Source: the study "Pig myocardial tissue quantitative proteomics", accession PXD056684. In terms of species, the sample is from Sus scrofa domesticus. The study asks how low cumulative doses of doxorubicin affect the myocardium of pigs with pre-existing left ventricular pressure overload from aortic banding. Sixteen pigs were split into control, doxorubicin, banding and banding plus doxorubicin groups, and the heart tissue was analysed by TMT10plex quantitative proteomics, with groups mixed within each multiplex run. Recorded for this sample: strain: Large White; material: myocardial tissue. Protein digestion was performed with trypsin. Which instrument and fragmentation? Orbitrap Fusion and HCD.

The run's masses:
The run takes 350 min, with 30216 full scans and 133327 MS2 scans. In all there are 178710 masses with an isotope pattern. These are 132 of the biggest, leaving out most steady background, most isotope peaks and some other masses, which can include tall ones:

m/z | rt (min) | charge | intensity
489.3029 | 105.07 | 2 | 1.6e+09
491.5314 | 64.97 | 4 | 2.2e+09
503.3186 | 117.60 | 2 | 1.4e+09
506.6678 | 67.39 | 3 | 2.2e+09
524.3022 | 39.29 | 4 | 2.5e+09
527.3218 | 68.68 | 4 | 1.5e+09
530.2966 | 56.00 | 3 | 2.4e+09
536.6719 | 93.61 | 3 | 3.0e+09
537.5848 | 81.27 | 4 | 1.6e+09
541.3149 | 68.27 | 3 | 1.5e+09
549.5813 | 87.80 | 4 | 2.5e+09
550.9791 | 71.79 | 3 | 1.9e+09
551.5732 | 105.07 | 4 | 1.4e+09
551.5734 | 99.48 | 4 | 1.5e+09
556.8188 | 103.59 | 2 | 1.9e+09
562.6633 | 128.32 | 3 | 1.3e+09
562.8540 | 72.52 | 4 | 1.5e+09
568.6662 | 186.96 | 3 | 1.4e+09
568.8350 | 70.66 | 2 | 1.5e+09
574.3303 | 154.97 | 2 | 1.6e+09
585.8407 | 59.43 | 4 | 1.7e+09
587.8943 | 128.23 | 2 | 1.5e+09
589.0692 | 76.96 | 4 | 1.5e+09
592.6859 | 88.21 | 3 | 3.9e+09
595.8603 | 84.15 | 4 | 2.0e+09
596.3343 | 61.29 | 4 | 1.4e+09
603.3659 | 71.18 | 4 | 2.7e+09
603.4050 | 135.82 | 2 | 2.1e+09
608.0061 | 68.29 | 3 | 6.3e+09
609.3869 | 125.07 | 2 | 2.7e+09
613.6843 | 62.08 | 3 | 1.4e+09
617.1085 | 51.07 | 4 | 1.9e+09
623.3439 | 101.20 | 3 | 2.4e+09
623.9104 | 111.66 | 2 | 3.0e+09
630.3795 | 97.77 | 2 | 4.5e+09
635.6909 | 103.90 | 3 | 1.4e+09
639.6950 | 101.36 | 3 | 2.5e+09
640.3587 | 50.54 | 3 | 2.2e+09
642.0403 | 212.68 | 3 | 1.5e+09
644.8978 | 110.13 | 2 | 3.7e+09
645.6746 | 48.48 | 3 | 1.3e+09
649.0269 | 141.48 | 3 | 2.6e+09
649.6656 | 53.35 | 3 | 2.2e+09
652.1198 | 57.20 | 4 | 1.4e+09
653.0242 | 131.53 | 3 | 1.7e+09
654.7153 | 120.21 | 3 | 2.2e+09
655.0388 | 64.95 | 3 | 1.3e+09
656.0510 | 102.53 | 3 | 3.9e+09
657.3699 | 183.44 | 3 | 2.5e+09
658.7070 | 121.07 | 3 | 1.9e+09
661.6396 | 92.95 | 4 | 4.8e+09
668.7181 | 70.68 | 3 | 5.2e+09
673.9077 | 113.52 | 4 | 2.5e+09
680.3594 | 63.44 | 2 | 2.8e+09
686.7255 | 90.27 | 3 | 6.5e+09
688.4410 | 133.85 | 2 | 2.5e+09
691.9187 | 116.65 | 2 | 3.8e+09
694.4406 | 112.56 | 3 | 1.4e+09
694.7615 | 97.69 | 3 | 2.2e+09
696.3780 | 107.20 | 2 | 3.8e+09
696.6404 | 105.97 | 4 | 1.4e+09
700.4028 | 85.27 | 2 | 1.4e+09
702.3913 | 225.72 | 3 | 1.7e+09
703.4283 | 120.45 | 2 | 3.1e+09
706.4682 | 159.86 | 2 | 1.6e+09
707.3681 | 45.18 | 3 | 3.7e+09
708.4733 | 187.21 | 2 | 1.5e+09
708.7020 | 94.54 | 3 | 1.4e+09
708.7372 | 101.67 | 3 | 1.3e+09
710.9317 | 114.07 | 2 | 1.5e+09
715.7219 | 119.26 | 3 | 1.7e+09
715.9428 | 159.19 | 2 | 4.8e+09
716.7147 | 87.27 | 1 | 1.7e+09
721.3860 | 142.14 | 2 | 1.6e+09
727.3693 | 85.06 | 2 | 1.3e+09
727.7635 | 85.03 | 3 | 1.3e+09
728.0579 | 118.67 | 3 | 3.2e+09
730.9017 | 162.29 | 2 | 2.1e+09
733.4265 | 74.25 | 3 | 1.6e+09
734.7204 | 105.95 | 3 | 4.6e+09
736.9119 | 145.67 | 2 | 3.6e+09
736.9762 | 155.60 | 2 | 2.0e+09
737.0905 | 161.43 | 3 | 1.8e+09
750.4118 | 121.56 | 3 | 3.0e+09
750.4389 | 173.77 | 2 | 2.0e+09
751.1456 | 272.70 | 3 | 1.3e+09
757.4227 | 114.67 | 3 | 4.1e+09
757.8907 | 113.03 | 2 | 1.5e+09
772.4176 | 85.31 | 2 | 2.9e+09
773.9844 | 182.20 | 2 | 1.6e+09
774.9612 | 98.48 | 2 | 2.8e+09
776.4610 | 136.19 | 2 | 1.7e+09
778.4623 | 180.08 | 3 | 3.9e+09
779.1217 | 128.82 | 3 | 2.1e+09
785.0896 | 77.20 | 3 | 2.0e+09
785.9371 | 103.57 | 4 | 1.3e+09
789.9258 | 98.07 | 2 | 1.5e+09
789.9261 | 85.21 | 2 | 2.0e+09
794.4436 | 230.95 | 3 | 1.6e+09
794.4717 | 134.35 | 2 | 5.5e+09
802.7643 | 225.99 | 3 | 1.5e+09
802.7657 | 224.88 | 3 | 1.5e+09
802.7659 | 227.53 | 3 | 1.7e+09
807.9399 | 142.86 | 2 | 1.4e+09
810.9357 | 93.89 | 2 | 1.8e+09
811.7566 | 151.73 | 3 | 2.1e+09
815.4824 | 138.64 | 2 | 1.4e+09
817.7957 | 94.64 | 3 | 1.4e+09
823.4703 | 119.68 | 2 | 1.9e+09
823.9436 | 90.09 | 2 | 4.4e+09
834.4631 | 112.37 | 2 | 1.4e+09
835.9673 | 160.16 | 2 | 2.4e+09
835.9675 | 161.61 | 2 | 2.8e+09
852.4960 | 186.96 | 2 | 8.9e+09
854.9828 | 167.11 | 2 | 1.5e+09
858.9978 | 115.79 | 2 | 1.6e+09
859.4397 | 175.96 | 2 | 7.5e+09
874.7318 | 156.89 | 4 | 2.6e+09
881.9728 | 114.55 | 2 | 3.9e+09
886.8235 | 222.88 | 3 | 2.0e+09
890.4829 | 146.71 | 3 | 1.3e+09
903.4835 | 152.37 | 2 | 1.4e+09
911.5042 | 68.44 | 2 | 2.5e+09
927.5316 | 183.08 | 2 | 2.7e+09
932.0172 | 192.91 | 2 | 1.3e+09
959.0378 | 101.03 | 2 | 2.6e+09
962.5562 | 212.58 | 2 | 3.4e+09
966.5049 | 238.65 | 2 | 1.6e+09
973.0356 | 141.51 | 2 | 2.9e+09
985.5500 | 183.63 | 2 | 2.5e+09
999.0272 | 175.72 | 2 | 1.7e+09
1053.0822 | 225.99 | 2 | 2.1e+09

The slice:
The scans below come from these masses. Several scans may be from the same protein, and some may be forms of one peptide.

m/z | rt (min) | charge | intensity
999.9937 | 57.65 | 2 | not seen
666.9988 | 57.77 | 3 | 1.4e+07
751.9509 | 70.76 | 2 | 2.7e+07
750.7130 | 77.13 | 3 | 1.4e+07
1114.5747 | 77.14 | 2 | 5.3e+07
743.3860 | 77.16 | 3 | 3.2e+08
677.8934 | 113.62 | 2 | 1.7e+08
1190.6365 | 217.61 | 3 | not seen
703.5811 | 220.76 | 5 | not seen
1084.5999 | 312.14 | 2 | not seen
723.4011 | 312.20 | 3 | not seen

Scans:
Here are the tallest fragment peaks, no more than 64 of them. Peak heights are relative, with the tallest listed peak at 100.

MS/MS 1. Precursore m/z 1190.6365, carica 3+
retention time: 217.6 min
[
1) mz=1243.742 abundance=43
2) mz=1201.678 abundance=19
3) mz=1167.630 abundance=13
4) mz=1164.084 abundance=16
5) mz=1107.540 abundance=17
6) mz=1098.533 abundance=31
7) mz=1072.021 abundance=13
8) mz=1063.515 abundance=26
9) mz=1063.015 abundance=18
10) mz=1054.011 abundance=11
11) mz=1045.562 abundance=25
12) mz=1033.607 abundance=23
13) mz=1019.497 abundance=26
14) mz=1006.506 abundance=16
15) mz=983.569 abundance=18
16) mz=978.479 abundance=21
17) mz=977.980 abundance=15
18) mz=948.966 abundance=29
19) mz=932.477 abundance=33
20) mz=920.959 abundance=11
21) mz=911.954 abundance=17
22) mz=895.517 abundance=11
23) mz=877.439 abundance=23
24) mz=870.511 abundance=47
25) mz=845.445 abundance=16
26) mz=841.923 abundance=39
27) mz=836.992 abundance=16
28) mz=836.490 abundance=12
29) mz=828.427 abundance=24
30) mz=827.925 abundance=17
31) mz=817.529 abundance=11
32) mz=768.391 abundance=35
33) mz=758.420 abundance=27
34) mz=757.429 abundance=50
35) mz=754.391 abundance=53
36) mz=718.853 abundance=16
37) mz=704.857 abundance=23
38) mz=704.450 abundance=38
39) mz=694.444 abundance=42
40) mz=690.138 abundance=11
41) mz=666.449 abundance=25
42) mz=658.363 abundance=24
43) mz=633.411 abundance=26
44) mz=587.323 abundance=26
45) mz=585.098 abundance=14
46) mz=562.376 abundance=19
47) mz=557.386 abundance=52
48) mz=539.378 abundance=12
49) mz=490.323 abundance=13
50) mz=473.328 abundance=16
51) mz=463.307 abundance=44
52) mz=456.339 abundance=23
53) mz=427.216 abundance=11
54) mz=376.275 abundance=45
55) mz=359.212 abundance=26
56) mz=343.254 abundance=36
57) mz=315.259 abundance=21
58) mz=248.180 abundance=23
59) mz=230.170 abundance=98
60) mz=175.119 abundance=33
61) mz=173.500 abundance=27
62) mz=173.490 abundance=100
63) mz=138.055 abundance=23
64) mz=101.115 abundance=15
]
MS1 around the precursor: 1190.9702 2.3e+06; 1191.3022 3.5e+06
Assignments:
tag ion 230.17
b1 359.21
y1 376.28
int. PISE 427.22
y2 463.31
y3 562.38
b3 587.32
y4 633.41
b4 658.36
y5 704.45
b10^2+ 718.85
b5 757.43
b11^2+ 768.39
y6 817.53
b12^2+ 841.92
b6 870.51
b13^2+ 877.44
b14-18^2+ 911.95
b14^2+ 920.96
b15^2+ 977.98
b15^2+ isotope 978.48
b16-18^2+ 1019.50
y8 1033.61
b17-18^2+ 1063.02
b17-17^2+ 1063.52
b17^2+ 1072.02
b18-18^2+ 1098.53
b18^2+ 1107.54
b19^2+ 1164.08
y10 1243.74
Proposed peptide: [TMT6plex]-EVEAVIPDH[Carbamidomethyl]C[Carbamidomethyl]VFASNTSALPISEIAAVSK[TMT6plex]
Confidence: 75%

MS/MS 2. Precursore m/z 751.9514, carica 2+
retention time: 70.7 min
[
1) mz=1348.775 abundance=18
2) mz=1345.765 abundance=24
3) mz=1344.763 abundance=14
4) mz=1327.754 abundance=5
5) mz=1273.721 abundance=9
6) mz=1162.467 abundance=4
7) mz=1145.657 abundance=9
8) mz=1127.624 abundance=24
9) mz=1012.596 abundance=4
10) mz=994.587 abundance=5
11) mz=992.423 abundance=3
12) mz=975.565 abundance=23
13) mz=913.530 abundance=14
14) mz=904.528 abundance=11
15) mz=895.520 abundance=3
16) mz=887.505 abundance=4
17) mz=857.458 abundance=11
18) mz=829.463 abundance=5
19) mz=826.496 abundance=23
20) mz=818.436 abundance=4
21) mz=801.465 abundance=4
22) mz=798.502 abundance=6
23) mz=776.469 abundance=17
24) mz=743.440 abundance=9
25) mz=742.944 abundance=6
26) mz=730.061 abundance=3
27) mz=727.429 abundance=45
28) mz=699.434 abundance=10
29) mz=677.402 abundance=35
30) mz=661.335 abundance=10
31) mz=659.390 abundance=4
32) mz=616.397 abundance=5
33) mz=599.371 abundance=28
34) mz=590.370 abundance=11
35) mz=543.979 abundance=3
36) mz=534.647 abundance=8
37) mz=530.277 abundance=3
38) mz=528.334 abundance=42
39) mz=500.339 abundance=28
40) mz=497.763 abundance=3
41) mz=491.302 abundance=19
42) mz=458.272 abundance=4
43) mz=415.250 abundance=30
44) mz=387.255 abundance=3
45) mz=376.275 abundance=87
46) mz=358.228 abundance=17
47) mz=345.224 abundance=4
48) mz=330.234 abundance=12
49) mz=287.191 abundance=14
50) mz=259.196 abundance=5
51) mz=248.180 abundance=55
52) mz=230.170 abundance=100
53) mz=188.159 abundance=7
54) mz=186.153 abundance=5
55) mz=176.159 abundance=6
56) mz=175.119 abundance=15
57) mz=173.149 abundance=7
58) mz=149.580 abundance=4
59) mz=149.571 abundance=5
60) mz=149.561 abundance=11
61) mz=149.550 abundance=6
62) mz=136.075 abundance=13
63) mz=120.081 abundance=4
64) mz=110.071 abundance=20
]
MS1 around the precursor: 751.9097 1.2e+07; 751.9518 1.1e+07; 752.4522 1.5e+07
Assignments:
tag ion 230.17
a1 259.20
b1 287.19
a2 330.23
b2 358.23
y1 376.28
a3 387.26
b3 415.25
y2 491.30
a4 500.34
b4 528.33
y3 590.37
b5 599.37
y4-18 659.39
y4 677.40
a6 699.43
b6 727.43
parent-18^2+ 742.94
parent-17^2+ 743.44
y5 776.47
a7 798.50
b7 826.50
y6-17 887.51
b8-18 895.52
y6 904.53
b8 913.53
y7 975.57
b9-18 994.59
b9 1012.60
b10 1127.62
Proposed peptide: [TMT6plex]-GAGIAQVSVDK[TMT6plex]
Confidence: 99%

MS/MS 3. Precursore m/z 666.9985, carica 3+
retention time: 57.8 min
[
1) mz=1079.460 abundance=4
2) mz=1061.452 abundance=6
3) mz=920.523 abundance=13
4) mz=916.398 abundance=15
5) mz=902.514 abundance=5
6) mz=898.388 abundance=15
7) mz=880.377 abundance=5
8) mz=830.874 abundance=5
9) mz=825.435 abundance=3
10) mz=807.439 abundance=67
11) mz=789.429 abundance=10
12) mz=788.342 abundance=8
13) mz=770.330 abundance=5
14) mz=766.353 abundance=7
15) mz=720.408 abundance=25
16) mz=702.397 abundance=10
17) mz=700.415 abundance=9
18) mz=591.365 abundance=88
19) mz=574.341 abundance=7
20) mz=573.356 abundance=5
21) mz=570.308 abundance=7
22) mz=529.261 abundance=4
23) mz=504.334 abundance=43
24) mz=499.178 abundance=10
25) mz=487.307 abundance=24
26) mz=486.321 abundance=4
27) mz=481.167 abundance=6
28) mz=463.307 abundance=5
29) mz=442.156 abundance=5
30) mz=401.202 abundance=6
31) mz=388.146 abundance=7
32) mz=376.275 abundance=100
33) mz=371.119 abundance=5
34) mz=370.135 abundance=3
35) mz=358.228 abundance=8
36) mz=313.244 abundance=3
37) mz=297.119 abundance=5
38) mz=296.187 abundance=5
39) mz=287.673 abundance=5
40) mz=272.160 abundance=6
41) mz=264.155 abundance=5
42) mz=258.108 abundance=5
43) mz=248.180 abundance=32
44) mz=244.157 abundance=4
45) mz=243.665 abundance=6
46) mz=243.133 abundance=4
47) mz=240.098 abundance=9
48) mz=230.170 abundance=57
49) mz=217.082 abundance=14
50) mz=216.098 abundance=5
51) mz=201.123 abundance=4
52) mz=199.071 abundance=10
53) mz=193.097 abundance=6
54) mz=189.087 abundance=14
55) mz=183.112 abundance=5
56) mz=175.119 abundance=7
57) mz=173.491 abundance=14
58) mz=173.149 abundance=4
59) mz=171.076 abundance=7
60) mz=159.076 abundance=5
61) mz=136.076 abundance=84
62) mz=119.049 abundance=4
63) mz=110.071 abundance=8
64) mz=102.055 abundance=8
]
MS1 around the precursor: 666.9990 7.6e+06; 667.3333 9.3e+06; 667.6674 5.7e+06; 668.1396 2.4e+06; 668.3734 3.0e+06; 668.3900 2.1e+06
Assignments:
imm E 102.06
imm Y 136.08
b2 159.08
int. LS-18 183.11
int. SE-28 189.09
int. SE-18 199.07
int. LS 201.12
int. SQ 216.10
int. SE 217.08
tag ion 230.17
int. EQ-18 240.10
int. IE 243.13
y2-17^2+ 244.16
int. EQ 258.11
b3 272.16
y3-17^2+ 287.67
y3^2+ 296.19
y1 376.28
int. QGSD 388.15
b4 401.20
y2-18 486.32
y2-17 487.31
y2 504.33
b5 529.26
y3-18 573.36
y3-17 574.34
y3 591.37
y4-18 702.40
y4 720.41
b8-18 770.33
b8 788.34
y5-18 789.43
y5 807.44
b10-18 898.39
y6-18 902.51
b10 916.40
y6 920.52
b11-18 1061.45
b11 1079.46
Proposed peptide: TGIEQGSDAGYLSESQK[TMT6plex]
Confidence: 99%

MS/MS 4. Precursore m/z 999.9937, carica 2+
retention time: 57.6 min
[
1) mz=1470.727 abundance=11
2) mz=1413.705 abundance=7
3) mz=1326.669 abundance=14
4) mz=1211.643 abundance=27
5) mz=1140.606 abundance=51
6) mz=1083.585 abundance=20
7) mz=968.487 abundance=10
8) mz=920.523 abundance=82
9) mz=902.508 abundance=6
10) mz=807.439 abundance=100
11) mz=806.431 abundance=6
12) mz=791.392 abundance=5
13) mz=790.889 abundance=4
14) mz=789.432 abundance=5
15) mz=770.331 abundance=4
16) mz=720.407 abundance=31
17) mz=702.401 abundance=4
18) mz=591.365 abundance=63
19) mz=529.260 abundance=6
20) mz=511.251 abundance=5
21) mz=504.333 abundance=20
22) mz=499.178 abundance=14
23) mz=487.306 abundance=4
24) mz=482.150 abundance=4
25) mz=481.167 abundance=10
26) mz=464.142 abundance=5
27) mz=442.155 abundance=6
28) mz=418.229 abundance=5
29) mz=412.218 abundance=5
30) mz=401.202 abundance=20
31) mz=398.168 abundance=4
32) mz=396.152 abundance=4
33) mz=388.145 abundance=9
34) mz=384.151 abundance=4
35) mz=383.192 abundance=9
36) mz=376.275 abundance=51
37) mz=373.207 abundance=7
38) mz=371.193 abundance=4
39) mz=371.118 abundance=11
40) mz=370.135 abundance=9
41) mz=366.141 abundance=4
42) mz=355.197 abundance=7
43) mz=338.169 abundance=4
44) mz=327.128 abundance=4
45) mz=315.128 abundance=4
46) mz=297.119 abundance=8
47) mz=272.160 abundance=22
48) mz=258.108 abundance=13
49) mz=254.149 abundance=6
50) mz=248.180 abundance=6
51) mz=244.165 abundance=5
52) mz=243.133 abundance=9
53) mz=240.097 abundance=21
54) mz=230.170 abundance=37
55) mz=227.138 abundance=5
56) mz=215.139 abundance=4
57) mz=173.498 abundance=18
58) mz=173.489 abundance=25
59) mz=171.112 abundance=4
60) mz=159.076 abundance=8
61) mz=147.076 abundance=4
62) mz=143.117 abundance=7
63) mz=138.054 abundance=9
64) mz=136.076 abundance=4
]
Same neutral mass as scan 3, at another charge and at about the same time. Recurring here: scan 3's b4, b5, y1, y2, y3, y4, y5 and y6.
Assignments:
imm Y 136.08
int. GI-28 143.12
b2 159.08
int. GI 171.11
int. IE-28 215.14
tag ion 230.17
int. EQ-18 240.10
int. IE 243.13
a3 244.17
b3-18 254.15
int. EQ 258.11
b3 272.16
int. EQG-18 297.12
int. EQG 315.13
int. IEQ 371.19
a4 373.21
y1 376.28
b4-18 383.19
int. QGSD 388.15
b4 401.20
y2-17 487.31
y2 504.33
b5-18 511.25
b5 529.26
y3 591.37
y4-18 702.40
y4 720.41
b8-18 770.33
y5-18 789.43
y13-18^2+ 790.89
y13-18^2+ isotope 791.39
y5 807.44
y6-18 902.51
y6 920.52
y7 1083.59
y8 1140.61
y9 1211.64
y10 1326.67
y11 1413.71
y12 1470.73
Proposed peptide: TGIEQGSDAGYLSESQK[TMT6plex]
Confidence: 99%

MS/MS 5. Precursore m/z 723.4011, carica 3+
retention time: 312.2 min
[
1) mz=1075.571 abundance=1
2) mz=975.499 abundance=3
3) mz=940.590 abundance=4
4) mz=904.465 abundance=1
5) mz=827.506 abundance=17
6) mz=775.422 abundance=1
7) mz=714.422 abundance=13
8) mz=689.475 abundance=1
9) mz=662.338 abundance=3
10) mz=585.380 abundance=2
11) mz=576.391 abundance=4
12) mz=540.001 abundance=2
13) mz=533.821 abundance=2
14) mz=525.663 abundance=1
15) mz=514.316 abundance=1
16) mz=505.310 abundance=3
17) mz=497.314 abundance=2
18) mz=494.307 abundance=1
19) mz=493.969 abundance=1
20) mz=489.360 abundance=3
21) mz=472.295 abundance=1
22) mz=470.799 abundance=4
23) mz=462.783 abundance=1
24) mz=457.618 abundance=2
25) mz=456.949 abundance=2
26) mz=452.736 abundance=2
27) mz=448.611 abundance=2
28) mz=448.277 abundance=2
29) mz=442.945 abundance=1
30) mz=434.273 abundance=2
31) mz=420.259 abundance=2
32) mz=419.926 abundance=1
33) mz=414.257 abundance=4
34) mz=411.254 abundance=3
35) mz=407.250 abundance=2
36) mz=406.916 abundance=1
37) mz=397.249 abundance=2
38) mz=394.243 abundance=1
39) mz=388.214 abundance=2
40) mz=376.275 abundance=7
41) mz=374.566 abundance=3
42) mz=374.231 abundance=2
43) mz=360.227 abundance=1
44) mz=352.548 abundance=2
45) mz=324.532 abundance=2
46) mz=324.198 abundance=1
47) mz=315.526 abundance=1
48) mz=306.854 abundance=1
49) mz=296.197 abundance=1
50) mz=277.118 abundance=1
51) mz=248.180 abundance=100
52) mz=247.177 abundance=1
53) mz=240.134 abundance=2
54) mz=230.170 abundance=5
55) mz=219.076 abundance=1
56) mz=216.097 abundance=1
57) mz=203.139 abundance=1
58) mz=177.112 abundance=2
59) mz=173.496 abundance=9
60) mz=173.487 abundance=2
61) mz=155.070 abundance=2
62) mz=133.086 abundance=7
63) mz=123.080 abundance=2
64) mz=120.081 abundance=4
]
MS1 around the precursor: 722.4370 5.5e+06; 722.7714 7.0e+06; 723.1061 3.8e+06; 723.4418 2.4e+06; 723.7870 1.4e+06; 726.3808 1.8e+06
Assignments:
imm F 120.08
tag ion 230.17
y1 376.28
y2 489.36
y3 576.39
b4 662.34
y4 689.48
b5 775.42
b6 904.47
b7 975.50
Proposed peptide: [TMT6plex]-ADM[Oxidation]VIEAVFEELSLK[TMT6plex]
Confidence: 90%

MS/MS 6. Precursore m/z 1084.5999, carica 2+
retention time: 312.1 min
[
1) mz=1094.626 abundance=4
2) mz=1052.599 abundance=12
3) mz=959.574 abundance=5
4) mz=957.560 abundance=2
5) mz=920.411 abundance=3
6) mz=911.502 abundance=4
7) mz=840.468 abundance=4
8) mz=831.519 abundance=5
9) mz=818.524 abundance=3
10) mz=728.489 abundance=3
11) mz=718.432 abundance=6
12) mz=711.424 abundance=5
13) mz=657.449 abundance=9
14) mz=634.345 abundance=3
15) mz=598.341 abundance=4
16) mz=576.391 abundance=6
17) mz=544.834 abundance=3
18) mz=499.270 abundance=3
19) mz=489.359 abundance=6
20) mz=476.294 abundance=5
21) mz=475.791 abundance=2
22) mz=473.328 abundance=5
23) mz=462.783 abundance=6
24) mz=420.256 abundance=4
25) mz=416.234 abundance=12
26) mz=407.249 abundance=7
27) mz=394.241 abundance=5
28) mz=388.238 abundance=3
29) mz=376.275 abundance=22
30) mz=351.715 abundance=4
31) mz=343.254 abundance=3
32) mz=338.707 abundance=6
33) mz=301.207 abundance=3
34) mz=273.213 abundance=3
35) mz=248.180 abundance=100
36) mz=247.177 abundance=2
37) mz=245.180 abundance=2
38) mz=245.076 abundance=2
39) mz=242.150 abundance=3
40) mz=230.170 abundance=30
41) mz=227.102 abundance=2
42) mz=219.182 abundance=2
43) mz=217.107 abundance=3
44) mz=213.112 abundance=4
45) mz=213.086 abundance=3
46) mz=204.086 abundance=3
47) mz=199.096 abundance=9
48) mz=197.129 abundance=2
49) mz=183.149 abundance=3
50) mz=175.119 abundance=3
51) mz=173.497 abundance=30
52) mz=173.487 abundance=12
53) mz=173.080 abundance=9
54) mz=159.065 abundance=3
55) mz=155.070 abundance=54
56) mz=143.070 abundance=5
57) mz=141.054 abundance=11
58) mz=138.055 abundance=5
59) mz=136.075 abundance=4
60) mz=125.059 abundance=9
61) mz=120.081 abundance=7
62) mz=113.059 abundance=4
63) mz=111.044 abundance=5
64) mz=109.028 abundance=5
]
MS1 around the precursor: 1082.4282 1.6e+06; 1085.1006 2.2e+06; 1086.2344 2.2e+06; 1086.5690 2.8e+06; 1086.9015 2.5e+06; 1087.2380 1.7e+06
The same neutral mass as scan 5, at another charge and at about the same time. The peaks in common include scan 5's y1, y2 and y3.
Assignments:
imm F 120.08
tag ion 230.17
a1 273.21
b1 301.21
y1 376.28
a2 388.24
b2 416.23
y2 489.36
b3-64 499.27
y3 576.39
b4-64 598.34
b5-64 711.42
y5 818.52
b6-64 840.47
b7-64 911.50
parent-64^2+ 1052.60
y7 1094.63
Proposed peptide: [TMT6plex]-ADM[Oxidation]VIEAVFEELSLK[TMT6plex]
Confidence: 90%

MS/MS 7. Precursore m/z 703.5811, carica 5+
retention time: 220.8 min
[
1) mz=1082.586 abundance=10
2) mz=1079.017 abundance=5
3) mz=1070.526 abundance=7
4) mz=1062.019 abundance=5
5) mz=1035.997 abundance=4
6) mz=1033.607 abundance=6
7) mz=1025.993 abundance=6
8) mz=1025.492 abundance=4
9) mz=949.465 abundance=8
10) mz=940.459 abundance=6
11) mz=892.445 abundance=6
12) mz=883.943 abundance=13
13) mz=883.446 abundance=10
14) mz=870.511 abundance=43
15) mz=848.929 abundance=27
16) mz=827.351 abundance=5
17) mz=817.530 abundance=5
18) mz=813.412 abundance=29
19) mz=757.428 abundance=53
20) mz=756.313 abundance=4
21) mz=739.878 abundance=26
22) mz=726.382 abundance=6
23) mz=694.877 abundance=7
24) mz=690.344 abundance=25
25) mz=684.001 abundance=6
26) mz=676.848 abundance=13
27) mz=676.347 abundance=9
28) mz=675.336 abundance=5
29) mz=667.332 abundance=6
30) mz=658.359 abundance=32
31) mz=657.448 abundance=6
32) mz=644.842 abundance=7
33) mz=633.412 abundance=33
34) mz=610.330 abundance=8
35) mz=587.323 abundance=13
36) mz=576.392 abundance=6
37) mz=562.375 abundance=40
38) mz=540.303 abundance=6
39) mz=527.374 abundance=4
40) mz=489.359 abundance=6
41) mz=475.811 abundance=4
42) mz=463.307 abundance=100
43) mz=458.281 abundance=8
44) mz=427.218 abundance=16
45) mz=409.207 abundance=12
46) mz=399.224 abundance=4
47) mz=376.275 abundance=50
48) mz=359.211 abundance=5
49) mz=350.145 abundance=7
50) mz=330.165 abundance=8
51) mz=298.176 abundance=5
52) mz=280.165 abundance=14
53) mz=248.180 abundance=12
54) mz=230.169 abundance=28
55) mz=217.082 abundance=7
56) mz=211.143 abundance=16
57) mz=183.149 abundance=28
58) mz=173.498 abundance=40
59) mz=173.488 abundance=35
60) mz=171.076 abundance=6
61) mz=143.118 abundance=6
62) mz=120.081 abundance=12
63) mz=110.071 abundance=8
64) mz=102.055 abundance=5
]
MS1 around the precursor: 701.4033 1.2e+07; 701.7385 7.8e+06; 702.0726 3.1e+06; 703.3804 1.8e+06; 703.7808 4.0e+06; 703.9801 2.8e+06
Assignments:
imm E 102.06
imm H 110.07
imm F 120.08
int. IP-28 183.15
int. IP 211.14
int. SE 217.08
tag ion 230.17
int. PIS-18 280.17
int. PIS 298.18
int. ISE 330.17
int. PDH 350.15
b1 359.21
y1 376.28
int. VEAV 399.22
int. PISE 427.22
b2 458.28
y2 463.31
int. PISEI 540.30
y3 562.38
b3 587.32
b9^2+ 610.33
y4 633.41
b4 658.36
b10^2+ 690.34
b11^2+ 739.88
int. PDHC[Carbamidomethyl]VF 756.31
b5 757.43
b12^2+ 813.41
y6 817.53
b13^2+ 848.93
b6 870.51
b14-18^2+ 883.45
b14-18^2+ isotope 883.94
b14^2+ 892.45
b15-18^2+ 940.46
b15^2+ 949.47
y8 1033.61
b18^2+ 1079.02
b8 1082.59
Proposed peptide: [TMT6plex]-EVEAVIPDHC[Carbamidomethyl]VFASNTSALPISEIAAVSK[TMT6plex] picked at isotope +1
Confidence: 99%

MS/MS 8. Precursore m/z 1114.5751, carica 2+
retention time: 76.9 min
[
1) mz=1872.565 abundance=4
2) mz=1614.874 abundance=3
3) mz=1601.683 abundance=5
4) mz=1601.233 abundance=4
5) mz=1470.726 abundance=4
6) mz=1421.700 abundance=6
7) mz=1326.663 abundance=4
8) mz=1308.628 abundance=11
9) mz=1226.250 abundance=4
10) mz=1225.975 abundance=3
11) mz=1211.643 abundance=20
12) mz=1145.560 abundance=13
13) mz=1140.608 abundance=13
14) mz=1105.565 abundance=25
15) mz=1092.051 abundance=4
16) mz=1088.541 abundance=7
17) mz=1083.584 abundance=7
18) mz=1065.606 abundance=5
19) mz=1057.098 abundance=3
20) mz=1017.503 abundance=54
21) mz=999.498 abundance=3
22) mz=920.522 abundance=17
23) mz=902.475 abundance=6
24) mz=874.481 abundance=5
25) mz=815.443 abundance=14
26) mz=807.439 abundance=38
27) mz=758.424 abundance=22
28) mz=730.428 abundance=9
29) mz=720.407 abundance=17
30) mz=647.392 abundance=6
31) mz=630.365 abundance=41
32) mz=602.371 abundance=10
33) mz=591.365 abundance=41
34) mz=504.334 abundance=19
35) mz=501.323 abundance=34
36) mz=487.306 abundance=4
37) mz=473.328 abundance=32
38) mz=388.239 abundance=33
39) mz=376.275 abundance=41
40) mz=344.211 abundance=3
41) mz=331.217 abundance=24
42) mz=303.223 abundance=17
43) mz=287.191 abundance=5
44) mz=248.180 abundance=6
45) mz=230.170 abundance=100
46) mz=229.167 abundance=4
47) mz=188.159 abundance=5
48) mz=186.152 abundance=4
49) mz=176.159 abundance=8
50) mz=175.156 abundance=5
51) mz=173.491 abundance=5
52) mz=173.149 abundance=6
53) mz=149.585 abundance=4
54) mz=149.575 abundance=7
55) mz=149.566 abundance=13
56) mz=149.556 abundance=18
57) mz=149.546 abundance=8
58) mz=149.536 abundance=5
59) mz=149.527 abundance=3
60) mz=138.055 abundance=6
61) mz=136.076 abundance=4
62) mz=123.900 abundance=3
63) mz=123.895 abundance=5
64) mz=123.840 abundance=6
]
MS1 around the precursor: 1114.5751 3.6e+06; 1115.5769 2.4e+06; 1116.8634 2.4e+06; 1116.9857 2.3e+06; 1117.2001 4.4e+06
Relative to scan 3, this peptide measures about 229.16 Da heavier. Shared peaks include scan 3's y1, y2, y3, y4, y5 and y6. Moved by the same mass: that scan's b2 to 388.24, b3 to 501.32, b4 to 630.37, b5 to 758.42, b8 to 1017.50.
Assignments:
imm Y 136.08
tag ion 230.17
a1 303.22
b1 331.22
y1 376.28
b2 388.24
a3 473.33
y2-17 487.31
b3 501.32
y2 504.33
y3 591.37
a4 602.37
b4 630.37
y4 720.41
a5 730.43
b5 758.42
y5 807.44
b6 815.44
a7 874.48
b7 902.48
y6 920.52
b8-18 999.50
b8 1017.50
y7 1083.58
b9 1088.54
parent-18^2+ 1105.57
y8 1140.61
b10 1145.56
y9 1211.64
b11 1308.63
y10 1326.66
b12 1421.70
y12 1470.73
Proposed peptide: [TMT6plex]-TGIEQGSDAGYLSESQK[TMT6plex]
Confidence: 99%

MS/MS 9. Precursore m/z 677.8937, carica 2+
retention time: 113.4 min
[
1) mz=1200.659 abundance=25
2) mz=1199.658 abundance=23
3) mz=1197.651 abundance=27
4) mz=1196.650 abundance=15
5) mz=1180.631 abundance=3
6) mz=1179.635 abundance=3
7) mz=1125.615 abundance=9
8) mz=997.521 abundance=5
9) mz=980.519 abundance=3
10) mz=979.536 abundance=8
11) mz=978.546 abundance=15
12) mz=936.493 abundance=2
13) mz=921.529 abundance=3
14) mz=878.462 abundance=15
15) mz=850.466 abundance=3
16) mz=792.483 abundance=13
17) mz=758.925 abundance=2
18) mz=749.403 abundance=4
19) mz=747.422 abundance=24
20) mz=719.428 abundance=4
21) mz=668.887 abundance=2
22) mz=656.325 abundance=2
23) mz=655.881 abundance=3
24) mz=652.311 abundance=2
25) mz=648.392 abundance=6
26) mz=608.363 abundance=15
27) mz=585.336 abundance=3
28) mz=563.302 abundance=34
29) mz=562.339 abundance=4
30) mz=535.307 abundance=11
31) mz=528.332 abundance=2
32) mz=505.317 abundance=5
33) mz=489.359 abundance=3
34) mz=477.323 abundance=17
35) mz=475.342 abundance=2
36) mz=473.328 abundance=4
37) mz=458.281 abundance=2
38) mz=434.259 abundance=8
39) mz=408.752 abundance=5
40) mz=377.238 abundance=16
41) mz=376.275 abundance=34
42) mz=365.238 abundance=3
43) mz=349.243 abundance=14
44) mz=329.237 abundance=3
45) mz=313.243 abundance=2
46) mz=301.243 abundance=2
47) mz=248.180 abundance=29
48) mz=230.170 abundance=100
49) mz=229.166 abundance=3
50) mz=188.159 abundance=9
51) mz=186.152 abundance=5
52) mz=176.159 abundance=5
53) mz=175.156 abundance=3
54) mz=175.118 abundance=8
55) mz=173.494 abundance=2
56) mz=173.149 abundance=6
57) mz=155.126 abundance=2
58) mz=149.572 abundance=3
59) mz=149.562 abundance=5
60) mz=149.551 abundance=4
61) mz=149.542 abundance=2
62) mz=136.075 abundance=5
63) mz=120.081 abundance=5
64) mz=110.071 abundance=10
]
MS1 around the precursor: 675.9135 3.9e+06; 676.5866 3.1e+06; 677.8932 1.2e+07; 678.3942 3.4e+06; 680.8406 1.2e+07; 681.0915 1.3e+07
Assignments:
imm F 120.08
tag ion 230.17
a1 349.24
y1 376.28
b1 377.24
b2 434.26
y2 477.32
a3 535.31
b3 563.30
y3 608.36
parent-18^2+ 668.89
a5 719.43
b5 747.42
y5 792.48
a6 850.47
b6 878.46
y6 921.53
y7 978.55
Proposed peptide: [TMT6plex]-FGELAMTK[TMT6plex]
Confidence: 99%

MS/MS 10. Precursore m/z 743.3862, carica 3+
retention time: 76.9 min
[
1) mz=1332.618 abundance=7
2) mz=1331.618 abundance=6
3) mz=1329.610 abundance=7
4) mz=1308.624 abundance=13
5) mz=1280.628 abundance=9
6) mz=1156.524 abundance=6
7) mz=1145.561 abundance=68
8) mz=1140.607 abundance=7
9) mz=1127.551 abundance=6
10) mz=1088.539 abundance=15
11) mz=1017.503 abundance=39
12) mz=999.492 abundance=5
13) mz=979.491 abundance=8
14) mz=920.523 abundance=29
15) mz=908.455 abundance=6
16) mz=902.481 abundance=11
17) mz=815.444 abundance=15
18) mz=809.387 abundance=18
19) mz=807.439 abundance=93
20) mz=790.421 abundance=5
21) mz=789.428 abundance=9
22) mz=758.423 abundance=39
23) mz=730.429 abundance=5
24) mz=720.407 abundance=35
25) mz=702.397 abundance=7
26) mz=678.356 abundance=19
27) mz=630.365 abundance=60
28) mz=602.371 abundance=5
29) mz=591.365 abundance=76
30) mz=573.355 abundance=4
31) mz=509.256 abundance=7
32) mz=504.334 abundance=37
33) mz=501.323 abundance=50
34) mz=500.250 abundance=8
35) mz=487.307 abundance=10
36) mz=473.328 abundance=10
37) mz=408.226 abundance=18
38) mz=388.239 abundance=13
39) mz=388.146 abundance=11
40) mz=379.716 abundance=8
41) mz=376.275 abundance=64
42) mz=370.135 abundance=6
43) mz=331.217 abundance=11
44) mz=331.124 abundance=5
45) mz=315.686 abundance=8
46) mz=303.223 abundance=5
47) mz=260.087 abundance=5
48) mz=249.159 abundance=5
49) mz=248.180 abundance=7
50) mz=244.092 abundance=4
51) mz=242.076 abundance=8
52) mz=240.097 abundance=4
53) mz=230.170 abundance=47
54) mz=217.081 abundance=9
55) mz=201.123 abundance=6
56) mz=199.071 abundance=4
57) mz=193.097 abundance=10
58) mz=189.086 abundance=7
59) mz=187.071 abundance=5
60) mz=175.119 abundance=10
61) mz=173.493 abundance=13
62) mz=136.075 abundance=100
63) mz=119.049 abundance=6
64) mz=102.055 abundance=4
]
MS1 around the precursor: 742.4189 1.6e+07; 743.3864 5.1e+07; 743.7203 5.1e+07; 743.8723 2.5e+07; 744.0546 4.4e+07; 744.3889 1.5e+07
The same neutral mass as scan 8, in a different charge state and at about the same time. Recurring here: scan 8's b11, y1, y2, y3, y4, y5, y6 and y8.
Assignments:
imm E 102.06
imm Y 136.08
int. DA 187.07
int. SE-28 189.09
int. SE-18 199.07
int. LS 201.12
int. SE 217.08
tag ion 230.17
int. GSD-18 242.08
int. DAG 244.09
int. GSD 260.09
a1 303.22
int. GSDA 331.12
b1 331.22
y1 376.28
int. QGSD 388.15
b2 388.24
a3 473.33
y2-17 487.31
b3 501.32
y2 504.33
y3-18 573.36
y3 591.37
a4 602.37
b4 630.37
y4-18 702.40
y4 720.41
a5 730.43
b5 758.42
y5-18 789.43
y5 807.44
b6 815.44
b7 902.48
y6 920.52
b8-18 999.49
b8 1017.50
b9 1088.54
b10-18 1127.55
y8 1140.61
b10 1145.56
a11 1280.63
b11 1308.62
Proposed peptide: [TMT6plex]-TGIEQGSDAGYLSESQK[TMT6plex]
Confidence: 99%
Likely also present: [TMT6plex]-TAEYDVAFGER [z=2] - y1 175.12, y6 678.36, b5 809.39, b6 908.46, b7 979.49, y10 1156.52

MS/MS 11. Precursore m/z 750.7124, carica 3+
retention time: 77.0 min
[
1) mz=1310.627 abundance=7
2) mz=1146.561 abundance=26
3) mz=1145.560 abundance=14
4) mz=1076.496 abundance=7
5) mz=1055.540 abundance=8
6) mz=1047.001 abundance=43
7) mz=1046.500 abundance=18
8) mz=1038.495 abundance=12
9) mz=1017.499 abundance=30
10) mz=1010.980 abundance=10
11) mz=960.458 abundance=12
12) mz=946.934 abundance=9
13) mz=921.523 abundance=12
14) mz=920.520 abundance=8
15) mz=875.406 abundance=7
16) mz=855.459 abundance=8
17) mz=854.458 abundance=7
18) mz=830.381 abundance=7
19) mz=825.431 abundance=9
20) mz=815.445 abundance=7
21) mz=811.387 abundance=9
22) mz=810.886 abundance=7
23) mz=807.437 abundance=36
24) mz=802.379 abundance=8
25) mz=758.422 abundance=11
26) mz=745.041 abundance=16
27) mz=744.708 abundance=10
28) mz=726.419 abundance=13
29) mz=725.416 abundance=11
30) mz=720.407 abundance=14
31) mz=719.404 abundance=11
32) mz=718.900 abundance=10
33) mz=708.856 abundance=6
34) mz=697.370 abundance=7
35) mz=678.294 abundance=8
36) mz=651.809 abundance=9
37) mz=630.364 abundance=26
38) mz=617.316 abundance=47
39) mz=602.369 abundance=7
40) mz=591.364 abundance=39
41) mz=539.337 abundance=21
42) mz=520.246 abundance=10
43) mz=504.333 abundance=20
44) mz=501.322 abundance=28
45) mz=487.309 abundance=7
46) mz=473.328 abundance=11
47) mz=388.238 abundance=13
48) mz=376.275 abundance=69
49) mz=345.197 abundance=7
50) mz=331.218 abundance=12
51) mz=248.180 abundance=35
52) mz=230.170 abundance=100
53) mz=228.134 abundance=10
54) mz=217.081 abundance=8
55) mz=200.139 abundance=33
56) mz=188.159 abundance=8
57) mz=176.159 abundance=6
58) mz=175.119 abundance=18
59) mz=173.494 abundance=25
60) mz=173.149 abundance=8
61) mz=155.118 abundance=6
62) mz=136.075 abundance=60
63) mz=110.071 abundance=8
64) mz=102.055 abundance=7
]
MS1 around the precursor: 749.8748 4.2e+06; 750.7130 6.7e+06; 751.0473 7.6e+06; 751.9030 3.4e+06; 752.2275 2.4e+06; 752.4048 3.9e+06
Assignments: -
Proposed peptide: not identified

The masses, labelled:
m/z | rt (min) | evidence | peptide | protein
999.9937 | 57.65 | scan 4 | TGIEQGSDAGYLSESQK[TMT6plex] | HADHA
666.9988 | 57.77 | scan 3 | TGIEQGSDAGYLSESQK[TMT6plex] | HADHA
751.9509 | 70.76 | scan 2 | [TMT6plex]-GAGIAQVSVDK[TMT6plex] | HADHA
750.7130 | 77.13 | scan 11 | no label | -
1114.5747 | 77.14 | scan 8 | [TMT6plex]-TGIEQGSDAGYLSESQK[TMT6plex] | HADHA
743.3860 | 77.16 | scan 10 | [TMT6plex]-TGIEQGSDAGYLSESQK[TMT6plex] | HADHA
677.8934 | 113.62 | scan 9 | [TMT6plex]-FGELAMTK[TMT6plex] | HADHA
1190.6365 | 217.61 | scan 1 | [TMT6plex]-EVEAVIPDH[Carbamidomethyl]C[Carbamidomethyl]VFASNTSALPISEIAAVSK[TMT6plex] (uncertain) | HADHA, if the peptide is right
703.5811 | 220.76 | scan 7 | [TMT6plex]-EVEAVIPDHC[Carbamidomethyl]VFASNTSALPISEIAAVSK[TMT6plex] picked at isotope +1 | HADHA
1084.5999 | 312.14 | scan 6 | [TMT6plex]-ADM[Oxidation]VIEAVFEELSLK[TMT6plex] | HADHA
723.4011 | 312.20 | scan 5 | [TMT6plex]-ADM[Oxidation]VIEAVFEELSLK[TMT6plex] | HADHA

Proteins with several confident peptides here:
- Scans 2, 3, 4, 5, 6, 7, 8, 9 and 10: 5 peptides of Trifunctional enzyme subunit alpha, mitochondrial (HADHA, Q29554). These scans cover residues 310-334, 373-383, 441-455 and 461-489 of its 763 residues. Scan 1 may belong here too.